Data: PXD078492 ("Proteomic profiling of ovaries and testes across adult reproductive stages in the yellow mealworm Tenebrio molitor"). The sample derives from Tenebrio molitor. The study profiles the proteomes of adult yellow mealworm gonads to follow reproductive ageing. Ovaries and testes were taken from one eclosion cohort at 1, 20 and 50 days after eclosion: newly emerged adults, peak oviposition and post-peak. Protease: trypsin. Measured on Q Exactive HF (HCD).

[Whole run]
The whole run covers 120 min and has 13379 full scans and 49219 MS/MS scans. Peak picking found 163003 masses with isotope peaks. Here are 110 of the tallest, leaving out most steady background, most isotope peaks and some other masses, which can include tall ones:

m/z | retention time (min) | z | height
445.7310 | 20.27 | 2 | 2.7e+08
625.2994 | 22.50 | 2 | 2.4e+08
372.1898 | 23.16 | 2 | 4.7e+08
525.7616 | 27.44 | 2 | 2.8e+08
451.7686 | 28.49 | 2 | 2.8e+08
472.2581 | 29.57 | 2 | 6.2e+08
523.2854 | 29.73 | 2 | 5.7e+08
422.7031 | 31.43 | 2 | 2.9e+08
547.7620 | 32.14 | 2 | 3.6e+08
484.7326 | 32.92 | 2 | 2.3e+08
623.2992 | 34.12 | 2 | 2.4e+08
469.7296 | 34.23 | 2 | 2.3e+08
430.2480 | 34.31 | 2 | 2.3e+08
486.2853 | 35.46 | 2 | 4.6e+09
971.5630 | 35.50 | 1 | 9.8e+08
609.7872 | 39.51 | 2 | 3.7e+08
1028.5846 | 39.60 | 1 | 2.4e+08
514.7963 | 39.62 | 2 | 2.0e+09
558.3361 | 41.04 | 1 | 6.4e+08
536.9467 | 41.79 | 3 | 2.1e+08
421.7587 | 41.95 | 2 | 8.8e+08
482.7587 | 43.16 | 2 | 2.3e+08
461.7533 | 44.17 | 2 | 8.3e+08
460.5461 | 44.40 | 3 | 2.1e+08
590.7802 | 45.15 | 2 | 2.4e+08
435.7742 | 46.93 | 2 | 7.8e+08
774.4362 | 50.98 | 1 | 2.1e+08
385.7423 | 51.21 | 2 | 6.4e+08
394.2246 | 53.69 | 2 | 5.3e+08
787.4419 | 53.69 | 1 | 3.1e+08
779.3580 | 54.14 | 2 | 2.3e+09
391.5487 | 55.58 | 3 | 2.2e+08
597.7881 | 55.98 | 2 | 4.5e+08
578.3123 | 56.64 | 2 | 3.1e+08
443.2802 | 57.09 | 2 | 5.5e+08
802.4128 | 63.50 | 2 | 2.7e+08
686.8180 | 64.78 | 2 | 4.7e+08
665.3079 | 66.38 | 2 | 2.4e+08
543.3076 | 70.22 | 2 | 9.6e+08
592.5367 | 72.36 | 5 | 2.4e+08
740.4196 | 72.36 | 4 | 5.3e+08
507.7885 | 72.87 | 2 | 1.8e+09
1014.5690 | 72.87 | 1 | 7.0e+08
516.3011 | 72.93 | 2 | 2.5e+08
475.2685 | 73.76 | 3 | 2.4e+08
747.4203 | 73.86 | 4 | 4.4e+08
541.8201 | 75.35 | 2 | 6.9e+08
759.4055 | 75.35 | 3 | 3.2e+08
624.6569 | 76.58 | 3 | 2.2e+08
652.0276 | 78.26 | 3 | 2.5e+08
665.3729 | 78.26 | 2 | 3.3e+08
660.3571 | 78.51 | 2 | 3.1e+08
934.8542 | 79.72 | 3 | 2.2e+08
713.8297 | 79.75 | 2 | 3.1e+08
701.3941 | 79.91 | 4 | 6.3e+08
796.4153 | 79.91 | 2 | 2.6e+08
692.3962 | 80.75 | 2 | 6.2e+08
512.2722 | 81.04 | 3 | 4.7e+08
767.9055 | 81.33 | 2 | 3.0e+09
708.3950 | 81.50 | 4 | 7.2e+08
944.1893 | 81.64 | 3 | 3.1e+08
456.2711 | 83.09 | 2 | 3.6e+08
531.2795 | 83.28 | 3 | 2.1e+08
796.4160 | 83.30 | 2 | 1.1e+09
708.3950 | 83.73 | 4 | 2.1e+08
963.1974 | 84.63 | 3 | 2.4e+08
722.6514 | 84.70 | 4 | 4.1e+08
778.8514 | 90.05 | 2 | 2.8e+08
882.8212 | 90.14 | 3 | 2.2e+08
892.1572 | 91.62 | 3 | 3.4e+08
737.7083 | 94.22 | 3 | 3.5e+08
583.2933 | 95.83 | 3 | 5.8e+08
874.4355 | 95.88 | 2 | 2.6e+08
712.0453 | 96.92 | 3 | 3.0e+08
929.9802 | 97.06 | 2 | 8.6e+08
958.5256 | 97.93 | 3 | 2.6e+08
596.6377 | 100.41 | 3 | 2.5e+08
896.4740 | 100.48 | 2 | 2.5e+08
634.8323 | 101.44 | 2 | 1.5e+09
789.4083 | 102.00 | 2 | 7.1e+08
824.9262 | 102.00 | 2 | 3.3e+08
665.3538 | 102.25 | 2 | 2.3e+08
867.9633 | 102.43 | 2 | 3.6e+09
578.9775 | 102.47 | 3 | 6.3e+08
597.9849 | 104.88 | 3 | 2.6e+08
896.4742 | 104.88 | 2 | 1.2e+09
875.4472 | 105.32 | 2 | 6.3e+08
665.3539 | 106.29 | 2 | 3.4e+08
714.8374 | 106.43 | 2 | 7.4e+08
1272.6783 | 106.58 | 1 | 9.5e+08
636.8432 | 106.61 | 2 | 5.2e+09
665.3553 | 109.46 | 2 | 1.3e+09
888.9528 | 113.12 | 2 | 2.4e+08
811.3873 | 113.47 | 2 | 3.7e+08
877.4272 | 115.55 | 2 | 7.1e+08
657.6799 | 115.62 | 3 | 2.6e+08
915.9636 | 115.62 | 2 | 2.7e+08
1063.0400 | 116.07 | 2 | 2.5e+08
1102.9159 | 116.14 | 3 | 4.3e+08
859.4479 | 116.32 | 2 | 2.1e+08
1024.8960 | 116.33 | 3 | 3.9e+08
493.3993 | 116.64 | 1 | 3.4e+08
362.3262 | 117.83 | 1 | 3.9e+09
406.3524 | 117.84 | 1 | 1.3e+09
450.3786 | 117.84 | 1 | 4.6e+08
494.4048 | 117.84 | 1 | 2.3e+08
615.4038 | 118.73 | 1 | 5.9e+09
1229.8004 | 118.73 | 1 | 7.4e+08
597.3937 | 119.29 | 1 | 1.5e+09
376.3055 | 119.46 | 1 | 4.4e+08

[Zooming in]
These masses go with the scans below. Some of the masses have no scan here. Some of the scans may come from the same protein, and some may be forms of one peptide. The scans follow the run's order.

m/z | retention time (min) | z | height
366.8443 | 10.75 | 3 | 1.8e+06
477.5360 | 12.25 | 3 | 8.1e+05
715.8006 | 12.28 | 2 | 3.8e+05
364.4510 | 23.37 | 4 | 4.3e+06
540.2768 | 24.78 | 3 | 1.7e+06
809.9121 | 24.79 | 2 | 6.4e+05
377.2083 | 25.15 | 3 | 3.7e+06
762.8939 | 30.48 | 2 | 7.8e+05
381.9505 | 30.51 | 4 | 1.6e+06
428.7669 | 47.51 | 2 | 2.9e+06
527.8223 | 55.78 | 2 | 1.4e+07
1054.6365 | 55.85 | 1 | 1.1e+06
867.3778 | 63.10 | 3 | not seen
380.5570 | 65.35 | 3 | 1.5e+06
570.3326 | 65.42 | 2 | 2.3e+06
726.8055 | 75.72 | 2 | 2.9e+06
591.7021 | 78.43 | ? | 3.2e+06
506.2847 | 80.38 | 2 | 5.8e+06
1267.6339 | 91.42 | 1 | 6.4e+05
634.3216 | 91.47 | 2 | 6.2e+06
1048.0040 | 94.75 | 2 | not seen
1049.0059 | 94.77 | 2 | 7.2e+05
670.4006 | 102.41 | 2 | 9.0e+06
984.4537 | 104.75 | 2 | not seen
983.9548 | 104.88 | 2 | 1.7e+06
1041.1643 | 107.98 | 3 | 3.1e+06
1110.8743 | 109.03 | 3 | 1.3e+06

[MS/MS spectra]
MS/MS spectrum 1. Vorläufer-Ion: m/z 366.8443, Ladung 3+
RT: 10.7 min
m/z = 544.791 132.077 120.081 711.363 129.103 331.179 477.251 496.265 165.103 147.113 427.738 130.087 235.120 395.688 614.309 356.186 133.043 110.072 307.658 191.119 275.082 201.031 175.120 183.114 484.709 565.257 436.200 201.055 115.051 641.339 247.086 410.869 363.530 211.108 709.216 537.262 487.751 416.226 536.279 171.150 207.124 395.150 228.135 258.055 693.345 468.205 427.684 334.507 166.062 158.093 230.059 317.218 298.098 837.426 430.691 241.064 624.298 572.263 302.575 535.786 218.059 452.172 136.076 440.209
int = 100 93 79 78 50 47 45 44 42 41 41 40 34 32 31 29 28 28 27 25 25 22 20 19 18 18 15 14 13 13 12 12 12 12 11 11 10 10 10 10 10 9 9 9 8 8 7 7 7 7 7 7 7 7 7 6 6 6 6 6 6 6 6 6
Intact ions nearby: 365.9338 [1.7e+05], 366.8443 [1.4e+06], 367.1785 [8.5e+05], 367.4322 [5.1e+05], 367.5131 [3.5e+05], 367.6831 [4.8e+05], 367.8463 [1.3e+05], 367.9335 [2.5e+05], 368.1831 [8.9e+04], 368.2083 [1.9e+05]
Assigned peaks: y6+ at 711.363, y1-H2O+ at 129.103, y4+ at 477.251, y1+ at 147.113, y1-NH3+ at 130.087, y5+ at 614.309, y6++ at 356.186, imm C(cam) at 133.043, imm H at 110.072, y5++ at 307.658, y8-NH3++ at 484.709, int PHC(+57.02)GI at 565.257, y7++ at 436.200, b2-NH3+ at 211.108, int C(+57.02)PH at 395.150, b2+ at 228.135, int HC(+57.02)GI at 468.205, y7-NH3++ at 427.684, y3+ at 317.218, int PHC(+57.02)G at 452.172
Suggested sequence: LNC(+57.02)PHC(+57.02)GIK, 99%
Source protein: U1-type domain-containing protein (GEV33_007412, A0A8J6HAU6)

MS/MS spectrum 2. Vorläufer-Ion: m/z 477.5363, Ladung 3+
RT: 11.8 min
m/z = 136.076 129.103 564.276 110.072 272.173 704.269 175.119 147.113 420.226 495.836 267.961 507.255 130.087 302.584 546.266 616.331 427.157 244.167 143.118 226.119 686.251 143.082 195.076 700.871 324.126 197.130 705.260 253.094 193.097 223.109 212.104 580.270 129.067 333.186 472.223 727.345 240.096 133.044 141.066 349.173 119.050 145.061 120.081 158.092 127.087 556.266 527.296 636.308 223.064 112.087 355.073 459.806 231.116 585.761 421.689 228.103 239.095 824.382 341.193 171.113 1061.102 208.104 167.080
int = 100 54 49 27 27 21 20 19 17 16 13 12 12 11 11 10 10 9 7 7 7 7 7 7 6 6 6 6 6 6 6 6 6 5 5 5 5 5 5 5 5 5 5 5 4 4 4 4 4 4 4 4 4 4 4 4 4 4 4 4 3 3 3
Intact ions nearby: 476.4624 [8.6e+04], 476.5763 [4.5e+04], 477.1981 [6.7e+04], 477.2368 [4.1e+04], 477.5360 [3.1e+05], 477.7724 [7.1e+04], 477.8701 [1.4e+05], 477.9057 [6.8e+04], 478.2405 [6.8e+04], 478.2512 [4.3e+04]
Assigned peaks: imm Y at 136.076, y6+ at 564.276, imm H at 110.072, b7+ at 704.269, y1+ at 175.119, y4+ at 420.226, y5+ at 507.255, y6-H2O+ at 546.266, b4+ at 427.157, b7-H2O+ at 686.251, b6++ at 324.126, b2+ at 253.094, y3+ at 333.186, y7+ at 727.345, int GS at 145.061, y1-NH3+ at 158.092, imm R-NH3 at 112.087
Suggested sequence: HDSSYGGYGSSASR, 99%
Source protein: U1-type domain-containing protein (GEV33_007412, A0A8J6HAU6)

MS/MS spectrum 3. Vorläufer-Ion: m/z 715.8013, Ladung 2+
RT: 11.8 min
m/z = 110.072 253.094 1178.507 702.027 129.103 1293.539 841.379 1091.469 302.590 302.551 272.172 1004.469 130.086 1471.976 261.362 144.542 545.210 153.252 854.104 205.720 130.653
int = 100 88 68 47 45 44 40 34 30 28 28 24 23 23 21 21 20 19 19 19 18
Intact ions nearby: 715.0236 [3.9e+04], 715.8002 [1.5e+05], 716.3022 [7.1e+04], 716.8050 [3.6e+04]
Assigned peaks: imm H at 110.072, b2+ at 253.094, y12+ at 1178.507, y13+ at 1293.539, y9+ at 841.379, y11+ at 1091.469
Suggested sequence: HDSSYGGYGSSASR, 90%
Source protein: U1-type domain-containing protein (GEV33_007412, A0A8J6HAU6)

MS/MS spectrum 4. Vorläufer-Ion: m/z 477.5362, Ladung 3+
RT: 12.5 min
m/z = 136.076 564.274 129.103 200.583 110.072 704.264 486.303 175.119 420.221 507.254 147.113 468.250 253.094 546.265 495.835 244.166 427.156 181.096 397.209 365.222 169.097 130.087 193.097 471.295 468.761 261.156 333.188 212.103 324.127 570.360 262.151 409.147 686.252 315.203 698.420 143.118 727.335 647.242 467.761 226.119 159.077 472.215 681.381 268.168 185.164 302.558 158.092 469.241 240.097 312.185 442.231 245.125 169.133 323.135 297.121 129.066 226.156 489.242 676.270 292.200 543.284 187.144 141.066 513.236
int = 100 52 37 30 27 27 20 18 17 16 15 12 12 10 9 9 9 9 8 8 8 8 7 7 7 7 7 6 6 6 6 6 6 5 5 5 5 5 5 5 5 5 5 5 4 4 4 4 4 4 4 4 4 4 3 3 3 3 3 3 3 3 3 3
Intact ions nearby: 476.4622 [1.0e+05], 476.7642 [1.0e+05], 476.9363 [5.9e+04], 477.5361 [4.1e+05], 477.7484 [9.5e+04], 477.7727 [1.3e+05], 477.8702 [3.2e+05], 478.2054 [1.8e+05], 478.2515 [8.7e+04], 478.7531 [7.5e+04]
The same precursor as scan 2. Recurring here: scan 2's b6++, b7+, y1+, y3+, y4+, y5+, y6+ and y7+.
Assigned peaks: imm Y at 136.076, y6+ at 564.274, imm H at 110.072, b7+ at 704.264, y1+ at 175.119, y4+ at 420.221, y5+ at 507.254, b2+ at 253.094, y6-H2O+ at 546.265, b4+ at 427.156, y3+ at 333.188, b6++ at 324.127, y2+ at 262.151, b4-H2O+ at 409.147, b7-H2O+ at 686.252, y7+ at 727.335, b6+ at 647.242, int SA at 159.077, y1-NH3+ at 158.092, y2-NH3+ at 245.125, y5-H2O+ at 489.242, a7+ at 676.270, int SA-H2O at 141.066
Suggested sequence: HDSSYGGYGSSASR, 99%
Source protein: U1-type domain-containing protein (GEV33_007412, A0A8J6HAU6)

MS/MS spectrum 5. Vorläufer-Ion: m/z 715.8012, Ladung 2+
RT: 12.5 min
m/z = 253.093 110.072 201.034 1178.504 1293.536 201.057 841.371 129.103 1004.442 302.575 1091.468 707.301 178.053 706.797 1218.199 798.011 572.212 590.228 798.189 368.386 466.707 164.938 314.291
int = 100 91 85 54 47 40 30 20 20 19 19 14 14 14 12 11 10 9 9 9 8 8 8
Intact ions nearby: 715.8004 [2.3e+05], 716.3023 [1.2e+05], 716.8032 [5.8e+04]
The same precursor as scan 3. Shared peaks include scan 3's b2+, y9+, y11+, y12+ and y13+.
Assigned peaks: b2+ at 253.093, imm H at 110.072, y12+ at 1178.504, y13+ at 1293.536, y9+ at 841.371, y10+ at 1004.442, y11+ at 1091.468, p-H2O++ isotope at 707.301, p-H2O++ at 706.797, b5-H2O+ at 572.212, b5+ at 590.228
Suggested sequence: HDSSYGGYGSSASR, 90%
Source protein: U1-type domain-containing protein (GEV33_007412, A0A8J6HAU6)

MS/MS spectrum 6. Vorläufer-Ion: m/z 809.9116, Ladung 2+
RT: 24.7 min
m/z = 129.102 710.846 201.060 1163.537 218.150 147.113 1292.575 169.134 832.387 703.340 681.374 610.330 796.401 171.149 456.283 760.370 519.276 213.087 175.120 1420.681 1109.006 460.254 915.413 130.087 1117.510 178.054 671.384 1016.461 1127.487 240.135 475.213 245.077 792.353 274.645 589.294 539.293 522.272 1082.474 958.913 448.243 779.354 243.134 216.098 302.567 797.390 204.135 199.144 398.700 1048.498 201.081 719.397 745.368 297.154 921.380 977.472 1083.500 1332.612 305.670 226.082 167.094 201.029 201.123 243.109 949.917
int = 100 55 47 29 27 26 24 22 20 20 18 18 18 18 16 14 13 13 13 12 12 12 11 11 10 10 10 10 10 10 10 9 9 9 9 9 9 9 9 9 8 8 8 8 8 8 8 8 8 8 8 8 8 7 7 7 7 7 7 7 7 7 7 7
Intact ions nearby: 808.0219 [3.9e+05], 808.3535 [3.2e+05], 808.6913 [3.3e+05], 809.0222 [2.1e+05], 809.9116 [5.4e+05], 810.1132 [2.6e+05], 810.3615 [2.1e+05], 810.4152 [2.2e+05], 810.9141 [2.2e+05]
Assigned peaks: y1-H2O+ at 129.102, y13++ at 710.846, y11+ at 1163.537, y2+ at 218.150, y1+ at 147.113, y12+ at 1292.575, a2+ at 171.149, b4+ at 456.283, y14++ at 760.370, y5+ at 519.276, y13+ at 1420.681, y1-NH3+ at 130.087, y4+ at 448.243, b2+ at 199.144, y7+ at 719.397, y9+ at 977.472, b10-NH3+ at 1083.500, y2-NH3+ at 201.123
Suggested sequence: VVKEGEEETVATEAK, 99%
Source protein: U1-type domain-containing protein (GEV33_007412, A0A8J6HAU6)

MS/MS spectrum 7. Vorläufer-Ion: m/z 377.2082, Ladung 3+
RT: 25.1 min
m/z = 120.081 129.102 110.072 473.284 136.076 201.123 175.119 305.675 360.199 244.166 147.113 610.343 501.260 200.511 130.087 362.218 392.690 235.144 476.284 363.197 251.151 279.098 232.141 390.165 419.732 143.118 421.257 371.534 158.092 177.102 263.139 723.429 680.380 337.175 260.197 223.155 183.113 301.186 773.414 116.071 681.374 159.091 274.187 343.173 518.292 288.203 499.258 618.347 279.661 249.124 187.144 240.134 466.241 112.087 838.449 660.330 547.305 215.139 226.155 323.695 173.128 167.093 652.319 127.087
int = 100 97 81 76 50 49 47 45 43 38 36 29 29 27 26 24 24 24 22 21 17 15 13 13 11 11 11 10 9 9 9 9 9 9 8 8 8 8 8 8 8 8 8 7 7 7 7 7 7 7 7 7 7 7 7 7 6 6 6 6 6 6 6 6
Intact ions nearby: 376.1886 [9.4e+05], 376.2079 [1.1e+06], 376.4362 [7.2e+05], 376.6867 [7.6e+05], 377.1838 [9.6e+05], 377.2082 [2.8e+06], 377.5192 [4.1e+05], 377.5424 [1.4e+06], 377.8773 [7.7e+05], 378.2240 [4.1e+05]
Assigned peaks: imm H at 110.072, y4+ at 473.284, imm Y at 136.076, y1+ at 175.119, y5++ at 305.675, y3+ at 360.199, y5+ at 610.343, y8++ at 501.260, y6++ at 362.218, int LH at 251.151, int YD at 279.098, y2+ at 232.141, b3-NH3+ at 390.165, y7++ at 419.732, p-NH3+++ at 371.534, y1-NH3+ at 158.092, y6+ at 723.429, int LH-CO at 223.155, y3-NH3+ at 343.173, imm R-NH3 at 112.087, y7+ at 838.449
Suggested sequence: KYDLHLQGR, 99%
Source protein: U1-type domain-containing protein (GEV33_007412, A0A8J6HAU6)

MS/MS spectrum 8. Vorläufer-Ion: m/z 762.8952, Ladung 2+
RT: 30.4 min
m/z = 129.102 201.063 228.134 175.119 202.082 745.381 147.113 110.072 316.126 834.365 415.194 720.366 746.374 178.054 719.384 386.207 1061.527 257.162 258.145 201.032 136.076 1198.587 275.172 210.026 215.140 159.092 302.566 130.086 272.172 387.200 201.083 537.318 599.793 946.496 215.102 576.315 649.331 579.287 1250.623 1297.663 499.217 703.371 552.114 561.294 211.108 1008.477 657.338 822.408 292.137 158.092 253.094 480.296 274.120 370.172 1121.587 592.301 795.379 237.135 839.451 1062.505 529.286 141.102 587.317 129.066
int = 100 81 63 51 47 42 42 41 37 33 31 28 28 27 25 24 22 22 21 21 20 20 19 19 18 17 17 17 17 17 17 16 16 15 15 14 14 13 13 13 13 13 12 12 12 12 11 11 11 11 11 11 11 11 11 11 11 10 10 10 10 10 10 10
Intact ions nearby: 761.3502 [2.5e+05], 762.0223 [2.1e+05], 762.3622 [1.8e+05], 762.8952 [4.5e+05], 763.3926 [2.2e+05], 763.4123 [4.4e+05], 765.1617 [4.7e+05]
Assigned peaks: y1-H2O+ at 129.102, b2+ at 228.134, y1+ at 147.113, imm H at 110.072, y3-H2O+ at 386.207, y8+ at 1061.527, y2-H2O+ at 257.162, y2-NH3+ at 258.145, y9+ at 1198.587, y2+ at 275.172, imm W at 159.092, y1-NH3+ at 130.086, y9++ at 599.793, y7+ at 946.496, y10++ at 649.331, b5+ at 579.287, b10+ at 1250.623, y10+ at 1297.663, y5+ at 703.371, b9++ at 561.294, b2-NH3+ at 211.108, b8+ at 1008.477, b7+ at 822.408, b9+ at 1121.587
Suggested sequence: VQVHDKDWIEQK, 99%
Source protein: Cytosol aminopeptidase (GEV33_010613, A0A8J6HCZ0)

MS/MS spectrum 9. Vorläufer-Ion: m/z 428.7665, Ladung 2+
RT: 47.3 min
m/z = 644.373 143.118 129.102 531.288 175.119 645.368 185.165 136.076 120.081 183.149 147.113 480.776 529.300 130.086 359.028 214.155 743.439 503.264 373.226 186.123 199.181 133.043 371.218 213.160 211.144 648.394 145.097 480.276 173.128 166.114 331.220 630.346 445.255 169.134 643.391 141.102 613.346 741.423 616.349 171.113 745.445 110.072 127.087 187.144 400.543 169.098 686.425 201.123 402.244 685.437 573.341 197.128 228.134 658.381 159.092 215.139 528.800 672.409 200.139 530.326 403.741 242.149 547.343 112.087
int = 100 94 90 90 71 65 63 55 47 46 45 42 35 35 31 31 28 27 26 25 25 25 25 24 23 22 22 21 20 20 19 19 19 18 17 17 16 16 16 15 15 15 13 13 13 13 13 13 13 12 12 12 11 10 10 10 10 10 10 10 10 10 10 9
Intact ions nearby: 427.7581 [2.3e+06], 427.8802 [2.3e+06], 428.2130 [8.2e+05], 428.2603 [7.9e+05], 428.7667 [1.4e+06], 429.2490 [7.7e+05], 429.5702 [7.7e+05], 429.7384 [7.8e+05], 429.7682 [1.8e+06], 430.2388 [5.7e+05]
Assigned peaks: y6+ at 644.373, y5+ at 531.288, y1+ at 175.119, a2+ at 185.165, y7+ at 743.439, b2+ at 213.160, int GVA at 228.134, imm R-NH3 at 112.087
Suggested sequence: LVIGVAER, 60%

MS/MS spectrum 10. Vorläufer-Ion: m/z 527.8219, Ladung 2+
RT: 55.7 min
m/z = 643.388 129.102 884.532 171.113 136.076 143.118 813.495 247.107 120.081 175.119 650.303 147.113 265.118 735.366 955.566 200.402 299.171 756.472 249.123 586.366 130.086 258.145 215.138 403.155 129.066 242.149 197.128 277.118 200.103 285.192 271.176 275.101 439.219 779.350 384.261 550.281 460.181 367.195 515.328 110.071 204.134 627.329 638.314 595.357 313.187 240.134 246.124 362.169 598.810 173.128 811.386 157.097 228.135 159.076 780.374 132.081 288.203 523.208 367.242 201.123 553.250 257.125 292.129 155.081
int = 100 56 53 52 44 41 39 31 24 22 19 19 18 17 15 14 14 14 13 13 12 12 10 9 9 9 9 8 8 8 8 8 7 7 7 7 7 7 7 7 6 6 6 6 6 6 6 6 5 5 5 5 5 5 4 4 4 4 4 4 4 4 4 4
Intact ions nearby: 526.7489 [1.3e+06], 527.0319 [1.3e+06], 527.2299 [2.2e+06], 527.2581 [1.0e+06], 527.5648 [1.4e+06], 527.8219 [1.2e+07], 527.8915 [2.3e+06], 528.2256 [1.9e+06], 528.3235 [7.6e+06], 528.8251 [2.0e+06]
Assigned peaks: y6+ at 643.388, y9+ at 884.532, b2+ at 171.113, a2+ at 143.118, y8+ at 813.495, y1+ at 175.119, y10+ at 955.566, b4+ at 299.171, y7+ at 756.472, y5+ at 586.366, int AG at 129.066, b3+ at 242.149, int AQ at 200.103, y2-NH3+ at 271.176, y4+ at 515.328, int AAGI at 313.187, int QV at 228.135, y2+ at 288.203, int GAQ at 257.125
Suggested sequence: VAAGIGAQVLR, 99%
Source protein: Cytosol aminopeptidase (GEV33_010613, A0A8J6HCZ0)

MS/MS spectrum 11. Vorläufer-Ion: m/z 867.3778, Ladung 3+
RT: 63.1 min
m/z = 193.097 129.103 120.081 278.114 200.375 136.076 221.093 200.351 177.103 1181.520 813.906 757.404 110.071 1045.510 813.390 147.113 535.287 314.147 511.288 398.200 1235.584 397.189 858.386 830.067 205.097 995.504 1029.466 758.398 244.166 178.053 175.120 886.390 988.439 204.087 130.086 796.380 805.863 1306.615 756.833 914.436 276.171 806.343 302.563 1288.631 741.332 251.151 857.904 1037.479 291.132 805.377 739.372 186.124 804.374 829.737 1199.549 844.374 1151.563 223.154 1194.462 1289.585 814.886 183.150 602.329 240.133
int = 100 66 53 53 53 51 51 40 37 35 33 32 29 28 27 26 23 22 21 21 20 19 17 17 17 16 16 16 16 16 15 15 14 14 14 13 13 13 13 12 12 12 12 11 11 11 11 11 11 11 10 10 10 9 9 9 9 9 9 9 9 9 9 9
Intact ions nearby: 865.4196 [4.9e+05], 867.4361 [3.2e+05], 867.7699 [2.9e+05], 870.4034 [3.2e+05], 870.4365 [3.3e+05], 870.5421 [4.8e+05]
Assigned peaks: no ion series assigned
Suggested sequence: no peptide assigned

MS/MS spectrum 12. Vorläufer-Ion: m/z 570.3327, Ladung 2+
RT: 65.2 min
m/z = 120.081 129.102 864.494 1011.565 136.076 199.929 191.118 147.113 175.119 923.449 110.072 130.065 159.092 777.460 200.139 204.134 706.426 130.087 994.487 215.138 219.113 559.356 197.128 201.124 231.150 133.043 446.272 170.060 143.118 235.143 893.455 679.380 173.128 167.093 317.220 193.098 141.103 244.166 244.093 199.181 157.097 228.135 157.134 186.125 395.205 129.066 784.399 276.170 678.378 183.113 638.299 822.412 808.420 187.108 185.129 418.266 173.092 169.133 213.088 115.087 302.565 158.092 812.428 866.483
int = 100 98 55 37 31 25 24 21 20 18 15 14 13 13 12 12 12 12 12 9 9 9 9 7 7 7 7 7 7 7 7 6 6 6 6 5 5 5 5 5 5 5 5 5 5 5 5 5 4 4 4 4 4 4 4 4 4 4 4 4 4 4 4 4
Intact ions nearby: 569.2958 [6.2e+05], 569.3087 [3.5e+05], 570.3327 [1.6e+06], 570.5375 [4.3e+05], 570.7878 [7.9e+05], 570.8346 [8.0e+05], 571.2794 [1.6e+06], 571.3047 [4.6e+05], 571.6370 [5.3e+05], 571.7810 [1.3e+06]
Assigned peaks: imm F at 120.081, y8+ at 864.494, y9+ at 1011.565, y1+ at 175.119, y7+ at 777.460, y6+ at 706.426, y5+ at 559.356, y4+ at 446.272, b2+ at 276.170, y1-NH3+ at 158.092
Suggested sequence: KFSAFLTVAR, 99%
Source protein: Cytosol aminopeptidase (GEV33_010613, A0A8J6HCZ0)

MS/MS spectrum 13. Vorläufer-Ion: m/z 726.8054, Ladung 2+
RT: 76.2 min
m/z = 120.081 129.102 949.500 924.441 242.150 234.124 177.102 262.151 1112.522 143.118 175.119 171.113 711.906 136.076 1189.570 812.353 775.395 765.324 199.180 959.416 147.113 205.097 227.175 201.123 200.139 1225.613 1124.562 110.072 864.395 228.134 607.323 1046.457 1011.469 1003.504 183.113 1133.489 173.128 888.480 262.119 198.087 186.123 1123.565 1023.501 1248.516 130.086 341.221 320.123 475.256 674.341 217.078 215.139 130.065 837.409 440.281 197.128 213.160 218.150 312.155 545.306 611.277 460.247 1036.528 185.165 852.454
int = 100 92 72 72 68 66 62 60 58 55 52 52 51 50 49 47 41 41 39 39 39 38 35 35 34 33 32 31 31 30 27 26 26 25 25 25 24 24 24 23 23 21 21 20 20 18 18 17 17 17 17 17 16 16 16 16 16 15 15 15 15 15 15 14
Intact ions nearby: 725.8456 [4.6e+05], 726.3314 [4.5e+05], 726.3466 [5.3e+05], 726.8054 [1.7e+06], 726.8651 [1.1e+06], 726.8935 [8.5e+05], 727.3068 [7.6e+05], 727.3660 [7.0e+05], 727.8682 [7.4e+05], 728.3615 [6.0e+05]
Assigned peaks: imm F at 120.081, a2+ at 177.102, y2+ at 262.151, y1+ at 175.119, y7+ at 812.353, y8+ at 959.416, b2+ at 205.097, y9+ at 1046.457, y10+ at 1133.489, y11+ at 1248.516, b3+ at 320.123, y5+ at 611.277
Suggested sequence: GFDSSFSNSFDSR, 99%
Source protein: U1-type domain-containing protein (GEV33_007412, A0A8J6HAU6)

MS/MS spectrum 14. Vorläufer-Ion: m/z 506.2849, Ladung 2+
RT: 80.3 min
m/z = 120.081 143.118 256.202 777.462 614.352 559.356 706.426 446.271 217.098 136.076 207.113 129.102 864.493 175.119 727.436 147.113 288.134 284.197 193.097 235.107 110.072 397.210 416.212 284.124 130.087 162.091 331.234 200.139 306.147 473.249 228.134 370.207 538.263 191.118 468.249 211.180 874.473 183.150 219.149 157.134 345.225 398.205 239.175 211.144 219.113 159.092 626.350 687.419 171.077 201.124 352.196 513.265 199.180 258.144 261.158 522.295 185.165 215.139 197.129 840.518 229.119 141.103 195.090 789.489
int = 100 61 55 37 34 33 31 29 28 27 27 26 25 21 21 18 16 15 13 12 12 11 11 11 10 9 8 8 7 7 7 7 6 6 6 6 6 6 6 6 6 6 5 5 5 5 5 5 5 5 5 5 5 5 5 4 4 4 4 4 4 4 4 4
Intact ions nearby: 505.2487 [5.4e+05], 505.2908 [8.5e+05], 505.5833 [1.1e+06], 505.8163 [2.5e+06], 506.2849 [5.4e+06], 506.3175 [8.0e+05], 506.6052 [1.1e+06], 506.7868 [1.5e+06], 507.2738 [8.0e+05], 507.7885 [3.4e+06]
Against scan 12, the neutral mass is about 128.10 Da lighter. Shared peaks include that scan's y1+, y4+, y5+, y6+, y7+ and y8+.
Assigned peaks: imm F at 120.081, y7+ at 777.462, y5+ at 559.356, y6+ at 706.426, y4+ at 446.271, b2-H2O+ at 217.098, a2+ at 207.113, y8+ at 864.493, y1+ at 175.119, b3-H2O+ at 288.134, b2+ at 235.107, b3+ at 306.147, int AF-CO at 191.118, y3+ at 345.225, int AF at 219.113, int TV at 201.124, int FL at 261.158, int LT at 215.139, int LT-H2O at 197.129
Suggested sequence: FSAFLTVAR, 99%
Source protein: Cytosol aminopeptidase (GEV33_010613, A0A8J6HCZ0)

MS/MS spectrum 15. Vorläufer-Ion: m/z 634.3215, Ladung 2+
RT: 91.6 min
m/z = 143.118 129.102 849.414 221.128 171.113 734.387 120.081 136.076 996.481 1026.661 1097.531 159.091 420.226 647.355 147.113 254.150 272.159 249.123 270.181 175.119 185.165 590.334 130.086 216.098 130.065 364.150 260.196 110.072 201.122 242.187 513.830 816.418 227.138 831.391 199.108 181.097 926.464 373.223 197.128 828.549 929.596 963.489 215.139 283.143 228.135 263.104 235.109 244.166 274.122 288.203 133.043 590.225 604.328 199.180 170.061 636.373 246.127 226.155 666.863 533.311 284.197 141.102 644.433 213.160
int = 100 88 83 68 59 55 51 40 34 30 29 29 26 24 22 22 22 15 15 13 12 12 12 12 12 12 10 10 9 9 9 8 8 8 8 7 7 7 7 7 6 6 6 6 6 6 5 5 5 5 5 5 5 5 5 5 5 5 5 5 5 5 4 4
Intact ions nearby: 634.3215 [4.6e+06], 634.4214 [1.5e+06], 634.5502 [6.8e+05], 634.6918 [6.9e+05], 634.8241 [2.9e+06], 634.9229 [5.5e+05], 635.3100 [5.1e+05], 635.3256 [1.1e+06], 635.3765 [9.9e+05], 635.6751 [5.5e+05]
Assigned peaks: a2+ at 143.118, y1-H2O+ at 129.102, y8+ at 849.414, int TF-CO at 221.128, b2+ at 171.113, y7+ at 734.387, imm F at 120.081, y9+ at 996.481, y10+ at 1097.531, y3+ at 420.226, y6+ at 647.355, y1+ at 147.113, b3-H2O+ at 254.150, b3+ at 272.159, int TF at 249.123, y5+ at 590.334, y1-NH3+ at 130.086, int TFD at 364.150, y2+ at 260.196, y2-H2O+ at 242.187, int IT-H2O at 197.128, int IT at 215.139, int GGL at 228.135, int FD at 263.104, int FD-CO at 235.109, a3+ at 244.166, int LC(+57.02) at 274.122, imm C(cam) at 133.043, int LC(+57.02)-CO at 246.127, y4+ at 533.311
Suggested sequence: GITFDSGGLC(+57.02)LK, 99%
Source protein: Cytosol aminopeptidase (GEV33_010613, A0A8J6HCZ0)

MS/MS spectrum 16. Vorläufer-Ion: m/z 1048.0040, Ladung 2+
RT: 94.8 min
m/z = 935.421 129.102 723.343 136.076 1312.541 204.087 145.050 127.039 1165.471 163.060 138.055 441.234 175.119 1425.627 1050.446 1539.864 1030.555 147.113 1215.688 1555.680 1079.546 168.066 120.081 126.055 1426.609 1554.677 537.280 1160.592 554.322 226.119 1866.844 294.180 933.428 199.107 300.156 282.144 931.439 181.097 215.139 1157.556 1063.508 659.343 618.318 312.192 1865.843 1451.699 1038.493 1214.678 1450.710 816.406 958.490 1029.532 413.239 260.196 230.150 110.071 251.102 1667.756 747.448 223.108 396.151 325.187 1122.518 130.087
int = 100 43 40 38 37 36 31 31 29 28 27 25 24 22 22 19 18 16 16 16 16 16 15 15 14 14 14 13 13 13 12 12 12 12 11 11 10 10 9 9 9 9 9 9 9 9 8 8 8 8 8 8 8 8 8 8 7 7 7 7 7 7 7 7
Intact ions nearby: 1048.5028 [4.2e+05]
Assigned peaks: y8+ at 935.421, y6+ at 723.343, y11+ at 1312.541, y10+ at 1165.471, int PTLE at 441.234, y1+ at 175.119, y12+ at 1425.627, y9+ at 1050.446, y13+ isotope at 1555.680, imm F at 120.081, y13+ at 1554.677, y4+ at 537.280, b10+ at 1160.592, int PTLEL at 554.322, y16+ isotope at 1866.844, int PTL-H2O at 294.180, y16++ at 933.428, int TPT at 300.156, int TPT-H2O at 282.144, int PTL at 312.192, y16+ at 1865.843, int TPTL at 413.239, b2+ at 230.150, y14+ at 1667.756
Suggested sequence: KTPTLELFDDPDGESFQR, 99%
Source protein: Cytosol aminopeptidase (GEV33_010613, A0A8J6HCZ0)

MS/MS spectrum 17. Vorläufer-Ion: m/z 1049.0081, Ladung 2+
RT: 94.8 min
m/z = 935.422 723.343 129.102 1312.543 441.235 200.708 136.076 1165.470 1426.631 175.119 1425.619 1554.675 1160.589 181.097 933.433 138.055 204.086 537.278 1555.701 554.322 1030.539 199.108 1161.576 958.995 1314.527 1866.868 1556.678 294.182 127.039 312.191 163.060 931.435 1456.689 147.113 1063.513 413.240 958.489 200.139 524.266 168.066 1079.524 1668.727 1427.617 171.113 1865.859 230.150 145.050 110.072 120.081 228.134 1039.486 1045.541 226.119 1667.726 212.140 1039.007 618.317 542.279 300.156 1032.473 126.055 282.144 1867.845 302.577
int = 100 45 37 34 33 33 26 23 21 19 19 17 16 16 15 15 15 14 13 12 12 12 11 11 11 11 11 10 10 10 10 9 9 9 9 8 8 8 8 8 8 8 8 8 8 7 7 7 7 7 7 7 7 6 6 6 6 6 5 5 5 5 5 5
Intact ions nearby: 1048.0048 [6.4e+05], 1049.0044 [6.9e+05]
Assigned peaks: y8+ at 935.422, y6+ at 723.343, y11+ at 1312.543, int PTLE at 441.235, y10+ at 1165.470, y12+ isotope at 1426.631, y1+ at 175.119, y12+ at 1425.619, y13+ at 1554.675, b10+ at 1160.589, int TP-H2O at 181.097, y16++ at 933.433, y4+ at 537.278, int PTLEL at 554.322, int TP at 199.108, y16+ isotope at 1866.868, int PTL-H2O at 294.182, int PTL at 312.191, int TPTL at 413.240, int TP-CO at 171.113, y16+ at 1865.859, b2+ at 230.150, imm F at 120.081, p-NH3++ at 1039.486, b2-H2O+ at 212.140, p-H2O++ at 1039.007, int TPT at 300.156, int TPT-H2O at 282.144
Suggested sequence: KTPTLELFDDPDGESFQR as its M+2 isotope, 99%
Source protein: Cytosol aminopeptidase (GEV33_010613, A0A8J6HCZ0)

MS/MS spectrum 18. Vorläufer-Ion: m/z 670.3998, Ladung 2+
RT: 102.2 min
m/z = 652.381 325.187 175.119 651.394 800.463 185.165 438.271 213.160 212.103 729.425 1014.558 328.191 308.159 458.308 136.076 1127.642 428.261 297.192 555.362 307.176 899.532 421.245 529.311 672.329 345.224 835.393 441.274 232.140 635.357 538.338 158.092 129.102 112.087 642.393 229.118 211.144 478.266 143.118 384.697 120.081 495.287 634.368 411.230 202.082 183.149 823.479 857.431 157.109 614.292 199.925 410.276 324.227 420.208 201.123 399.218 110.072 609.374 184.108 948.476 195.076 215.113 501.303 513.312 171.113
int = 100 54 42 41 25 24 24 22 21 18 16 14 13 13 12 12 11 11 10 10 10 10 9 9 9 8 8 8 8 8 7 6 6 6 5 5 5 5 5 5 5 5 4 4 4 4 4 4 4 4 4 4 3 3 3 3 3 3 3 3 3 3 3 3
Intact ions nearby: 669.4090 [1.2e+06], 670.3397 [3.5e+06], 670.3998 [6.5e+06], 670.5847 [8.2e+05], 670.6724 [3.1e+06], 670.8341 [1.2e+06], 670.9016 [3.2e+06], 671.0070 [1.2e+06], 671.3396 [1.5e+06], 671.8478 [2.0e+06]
Assigned peaks: y1+ at 175.119, y8+ at 800.463, a2+ at 185.165, b2+ at 213.160, y7+ at 729.425, y10+ at 1014.558, y11+ at 1127.642, y4+ at 428.261, y9+ at 899.532, y5+ at 529.311, b4+ at 441.274, y1-NH3+ at 158.092, imm R-NH3 at 112.087, y6+ at 642.393, y1-H2O+ at 157.109
Suggested sequence: LVIDVASLTPGVR, 99%
Source protein: Cytosol aminopeptidase (GEV33_010613, A0A8J6HCZ0)

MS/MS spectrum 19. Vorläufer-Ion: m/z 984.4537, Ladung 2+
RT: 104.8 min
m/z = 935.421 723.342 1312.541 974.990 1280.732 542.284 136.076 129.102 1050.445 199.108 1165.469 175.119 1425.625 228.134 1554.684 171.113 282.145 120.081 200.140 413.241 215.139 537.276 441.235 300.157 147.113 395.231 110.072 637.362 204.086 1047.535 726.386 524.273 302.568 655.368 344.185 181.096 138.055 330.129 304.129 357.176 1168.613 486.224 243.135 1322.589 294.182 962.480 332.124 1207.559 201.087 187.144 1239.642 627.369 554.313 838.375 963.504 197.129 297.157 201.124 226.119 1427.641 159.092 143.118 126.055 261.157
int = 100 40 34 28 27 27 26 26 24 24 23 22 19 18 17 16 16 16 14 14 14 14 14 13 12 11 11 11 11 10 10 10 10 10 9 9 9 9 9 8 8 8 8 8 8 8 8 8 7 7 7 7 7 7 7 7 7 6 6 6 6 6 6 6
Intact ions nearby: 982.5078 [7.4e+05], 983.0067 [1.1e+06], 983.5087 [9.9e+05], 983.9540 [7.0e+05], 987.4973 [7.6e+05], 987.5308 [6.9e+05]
Assigned peaks: y8+ at 935.421, y6+ at 723.342, y11+ at 1312.541, b5+ at 542.284, y9+ at 1050.445, b2+ at 199.108, y10+ at 1165.469, y1+ at 175.119, y12+ at 1425.625, y13+ at 1554.684, a2+ at 171.113, b3-H2O+ at 282.145, imm F at 120.081, b4+ at 413.241, int TL at 215.139, y4+ at 537.276, int PTLE at 441.235, b3+ at 300.157, b4-H2O+ at 395.231, b6-H2O+ at 637.362, b5-H2O+ at 524.273, b6+ at 655.368, int TLE at 344.185, b2-H2O+ at 181.096, int LE at 243.135, int TL-CO at 187.144, a6+ at 627.369, y7+ at 838.375, int TL-H2O at 197.129
Suggested sequence: TPTLELFDDPDGESFQR as its M+1 isotope, 99%
Source protein: Cytosol aminopeptidase (GEV33_010613, A0A8J6HCZ0)

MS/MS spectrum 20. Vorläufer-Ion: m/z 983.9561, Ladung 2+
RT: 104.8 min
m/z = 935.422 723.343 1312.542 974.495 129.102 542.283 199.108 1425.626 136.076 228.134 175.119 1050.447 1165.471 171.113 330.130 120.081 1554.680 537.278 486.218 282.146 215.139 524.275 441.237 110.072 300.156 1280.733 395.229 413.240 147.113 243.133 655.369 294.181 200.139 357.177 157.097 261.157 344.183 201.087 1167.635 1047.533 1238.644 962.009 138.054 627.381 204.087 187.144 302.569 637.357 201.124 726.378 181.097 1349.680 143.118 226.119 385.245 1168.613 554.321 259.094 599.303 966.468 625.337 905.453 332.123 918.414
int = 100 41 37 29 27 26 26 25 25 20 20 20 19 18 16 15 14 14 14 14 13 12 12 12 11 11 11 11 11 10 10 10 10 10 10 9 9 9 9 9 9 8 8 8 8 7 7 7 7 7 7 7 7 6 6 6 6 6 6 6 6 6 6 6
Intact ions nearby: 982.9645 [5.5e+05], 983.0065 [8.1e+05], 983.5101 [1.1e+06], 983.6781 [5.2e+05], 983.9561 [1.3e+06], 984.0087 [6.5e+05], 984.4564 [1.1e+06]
Relative to scan 16, the neutral mass is about 128.10 Da lighter. The peaks in common include scan 16's y4+, y6+, y8+, y9+, y10+, y11+, y12+ and y13+.
Assigned peaks: y8+ at 935.422, y6+ at 723.343, y11+ at 1312.542, b5+ at 542.283, b2+ at 199.108, y12+ at 1425.626, y1+ at 175.119, y9+ at 1050.447, y10+ at 1165.471, a2+ at 171.113, imm F at 120.081, y13+ at 1554.680, y4+ at 537.278, b3-H2O+ at 282.146, int TL at 215.139, b5-H2O+ at 524.275, int PTLE at 441.237, b3+ at 300.156, b4-H2O+ at 395.229, b4+ at 413.240, int LE at 243.133, b6+ at 655.369, int TLE at 344.183, int TL-CO at 187.144, b6-H2O+ at 637.357, b2-H2O+ at 181.097, a4+ at 385.245, int PTLEL at 554.321
Suggested sequence: TPTLELFDDPDGESFQR, 99%
Source protein: Cytosol aminopeptidase (GEV33_010613, A0A8J6HCZ0)

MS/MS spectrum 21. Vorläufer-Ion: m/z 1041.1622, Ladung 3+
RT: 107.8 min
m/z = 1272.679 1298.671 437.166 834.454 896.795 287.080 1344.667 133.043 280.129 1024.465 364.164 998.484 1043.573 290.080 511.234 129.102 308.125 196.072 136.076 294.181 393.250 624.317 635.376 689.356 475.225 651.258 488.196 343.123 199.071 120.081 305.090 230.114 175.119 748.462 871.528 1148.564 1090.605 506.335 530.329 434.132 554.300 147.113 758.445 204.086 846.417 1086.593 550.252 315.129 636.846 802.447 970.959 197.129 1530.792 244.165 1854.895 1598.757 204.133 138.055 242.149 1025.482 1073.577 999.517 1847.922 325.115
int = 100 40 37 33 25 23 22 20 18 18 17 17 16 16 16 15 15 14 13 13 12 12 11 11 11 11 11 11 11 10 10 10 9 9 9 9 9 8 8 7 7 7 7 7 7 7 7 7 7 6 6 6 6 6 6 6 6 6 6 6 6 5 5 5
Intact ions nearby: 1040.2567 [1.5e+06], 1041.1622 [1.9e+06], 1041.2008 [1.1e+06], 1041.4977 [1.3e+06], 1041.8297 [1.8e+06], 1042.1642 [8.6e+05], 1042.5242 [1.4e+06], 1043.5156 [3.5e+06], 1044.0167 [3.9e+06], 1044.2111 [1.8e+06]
Assigned peaks: y7+ at 834.454, b3-H2O+ at 287.080, y24++ at 1344.667, imm C(cam) at 133.043, y3+ at 364.164, y4+ at 511.234, y1-H2O+ at 129.102, imm Y at 136.076, int PPV at 294.181, int PPVV at 393.250, y5+ at 624.317, int PPVVLE at 635.376, imm F at 120.081, b3+ at 305.090, y20++ at 1148.564, y9+ at 1090.605, int PPVVL at 506.335, b4+ at 434.132, y1+ at 147.113, y17++ at 970.959, y14+ at 1530.792, y2+ at 204.133, y9-NH3+ at 1073.577
Suggested sequence: GSC(+57.02)EPPVVLEISYC(+57.02)GGPNDQKPILFC(+57.02)GK, 90%
Source protein: Cytosol aminopeptidase (GEV33_010613, A0A8J6HCZ0)

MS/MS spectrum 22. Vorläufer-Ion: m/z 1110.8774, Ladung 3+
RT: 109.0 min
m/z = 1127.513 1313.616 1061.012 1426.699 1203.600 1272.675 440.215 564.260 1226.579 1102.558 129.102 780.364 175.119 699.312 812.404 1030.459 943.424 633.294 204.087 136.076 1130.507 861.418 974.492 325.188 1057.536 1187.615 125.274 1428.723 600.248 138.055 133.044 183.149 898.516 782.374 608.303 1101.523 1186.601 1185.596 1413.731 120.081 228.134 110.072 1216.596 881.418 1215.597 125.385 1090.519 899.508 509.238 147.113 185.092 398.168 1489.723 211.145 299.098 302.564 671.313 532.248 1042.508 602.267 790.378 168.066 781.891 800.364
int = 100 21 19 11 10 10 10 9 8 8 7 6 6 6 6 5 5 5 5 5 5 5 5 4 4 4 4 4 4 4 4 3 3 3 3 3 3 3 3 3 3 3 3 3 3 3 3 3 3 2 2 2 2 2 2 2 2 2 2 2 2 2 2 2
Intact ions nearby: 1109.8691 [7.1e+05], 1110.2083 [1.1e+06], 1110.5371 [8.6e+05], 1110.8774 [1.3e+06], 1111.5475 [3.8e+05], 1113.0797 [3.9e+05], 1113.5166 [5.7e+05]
Assigned peaks: imm C(cam) at 133.044, b11++ at 608.303, imm F at 120.081, imm H at 110.072, b11+ isotope at 1216.596, b11+ at 1215.597, y9+ at 1090.519, y1+ at 147.113
Suggested sequence: RLSDTPANQMTPLHFAQETVNELC(+57.02)PC(+57.02)GIK as its M+3 isotope, 55%
Source protein: Cytosol aminopeptidase (GEV33_010613, A0A8J6HCZ0), if the peptide is right

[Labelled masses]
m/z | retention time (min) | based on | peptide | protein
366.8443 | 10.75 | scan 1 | LNC(+57.02)PHC(+57.02)GIK | U1-type domain-containing protein (A0A8J6HAU6)
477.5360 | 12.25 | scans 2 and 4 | HDSSYGGYGSSASR | U1-type domain-containing protein (A0A8J6HAU6)
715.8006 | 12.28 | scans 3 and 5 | HDSSYGGYGSSASR | U1-type domain-containing protein (A0A8J6HAU6)
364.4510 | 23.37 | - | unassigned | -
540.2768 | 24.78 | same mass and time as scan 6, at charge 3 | VVKEGEEETVATEAK | U1-type domain-containing protein (A0A8J6HAU6)
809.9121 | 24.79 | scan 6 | VVKEGEEETVATEAK | U1-type domain-containing protein (A0A8J6HAU6)
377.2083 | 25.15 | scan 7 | KYDLHLQGR | U1-type domain-containing protein (A0A8J6HAU6)
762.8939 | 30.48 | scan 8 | VQVHDKDWIEQK | Cytosol aminopeptidase (A0A8J6HCZ0)
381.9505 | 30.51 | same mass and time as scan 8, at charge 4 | VQVHDKDWIEQK | Cytosol aminopeptidase (A0A8J6HCZ0)
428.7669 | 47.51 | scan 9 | LVIGVAER (uncertain) | -
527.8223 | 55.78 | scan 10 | VAAGIGAQVLR | Cytosol aminopeptidase (A0A8J6HCZ0)
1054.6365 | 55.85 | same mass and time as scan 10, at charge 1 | VAAGIGAQVLR | Cytosol aminopeptidase (A0A8J6HCZ0)
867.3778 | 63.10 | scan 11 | unassigned | -
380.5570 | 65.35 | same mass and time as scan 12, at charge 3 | KFSAFLTVAR | Cytosol aminopeptidase (A0A8J6HCZ0)
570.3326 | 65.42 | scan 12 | KFSAFLTVAR | Cytosol aminopeptidase (A0A8J6HCZ0)
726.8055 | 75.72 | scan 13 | GFDSSFSNSFDSR | U1-type domain-containing protein (A0A8J6HAU6)
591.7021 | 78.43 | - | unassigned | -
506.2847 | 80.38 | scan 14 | FSAFLTVAR | Cytosol aminopeptidase (A0A8J6HCZ0)
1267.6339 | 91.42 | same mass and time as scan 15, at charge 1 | GITFDSGGLC(+57.02)LK | Cytosol aminopeptidase (A0A8J6HCZ0)
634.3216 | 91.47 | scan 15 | GITFDSGGLC(+57.02)LK | Cytosol aminopeptidase (A0A8J6HCZ0)
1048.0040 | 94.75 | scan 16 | KTPTLELFDDPDGESFQR | Cytosol aminopeptidase (A0A8J6HCZ0)
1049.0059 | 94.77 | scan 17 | KTPTLELFDDPDGESFQR as its M+2 isotope | Cytosol aminopeptidase (A0A8J6HCZ0)
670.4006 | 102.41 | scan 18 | LVIDVASLTPGVR | Cytosol aminopeptidase (A0A8J6HCZ0)
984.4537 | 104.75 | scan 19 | TPTLELFDDPDGESFQR as its M+1 isotope | Cytosol aminopeptidase (A0A8J6HCZ0)
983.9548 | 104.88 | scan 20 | TPTLELFDDPDGESFQR | Cytosol aminopeptidase (A0A8J6HCZ0)
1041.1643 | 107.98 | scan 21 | GSC(+57.02)EPPVVLEISYC(+57.02)GGPNDQKPILFC(+57.02)GK | Cytosol aminopeptidase (A0A8J6HCZ0)
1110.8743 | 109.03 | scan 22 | RLSDTPANQMTPLHFAQETVNELC(+57.02)PC(+57.02)GIK as its M+3 isotope (uncertain) | Cytosol aminopeptidase (A0A8J6HCZ0), if the peptide is right

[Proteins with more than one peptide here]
- Scans 1, 2, 3, 4, 5, 6, 7 and 13: 5 peptides of U1-type domain-containing protein (GEV33_007412, A0A8J6HAU6). These scans cover residues 51-63, 117-130, 308-316, 322-330 and 643-657 of its 665 residues.
- Scans 8, 10, 12, 14, 15, 16, 17, 18, 19, 20 and 21: 9 peptides of Cytosol aminopeptidase (GEV33_010613, A0A8J6HCZ0). These scans cover residues 125-135, 175-192, 234-295 and 387-399 of its 528 residues. Scan 22 may belong here too.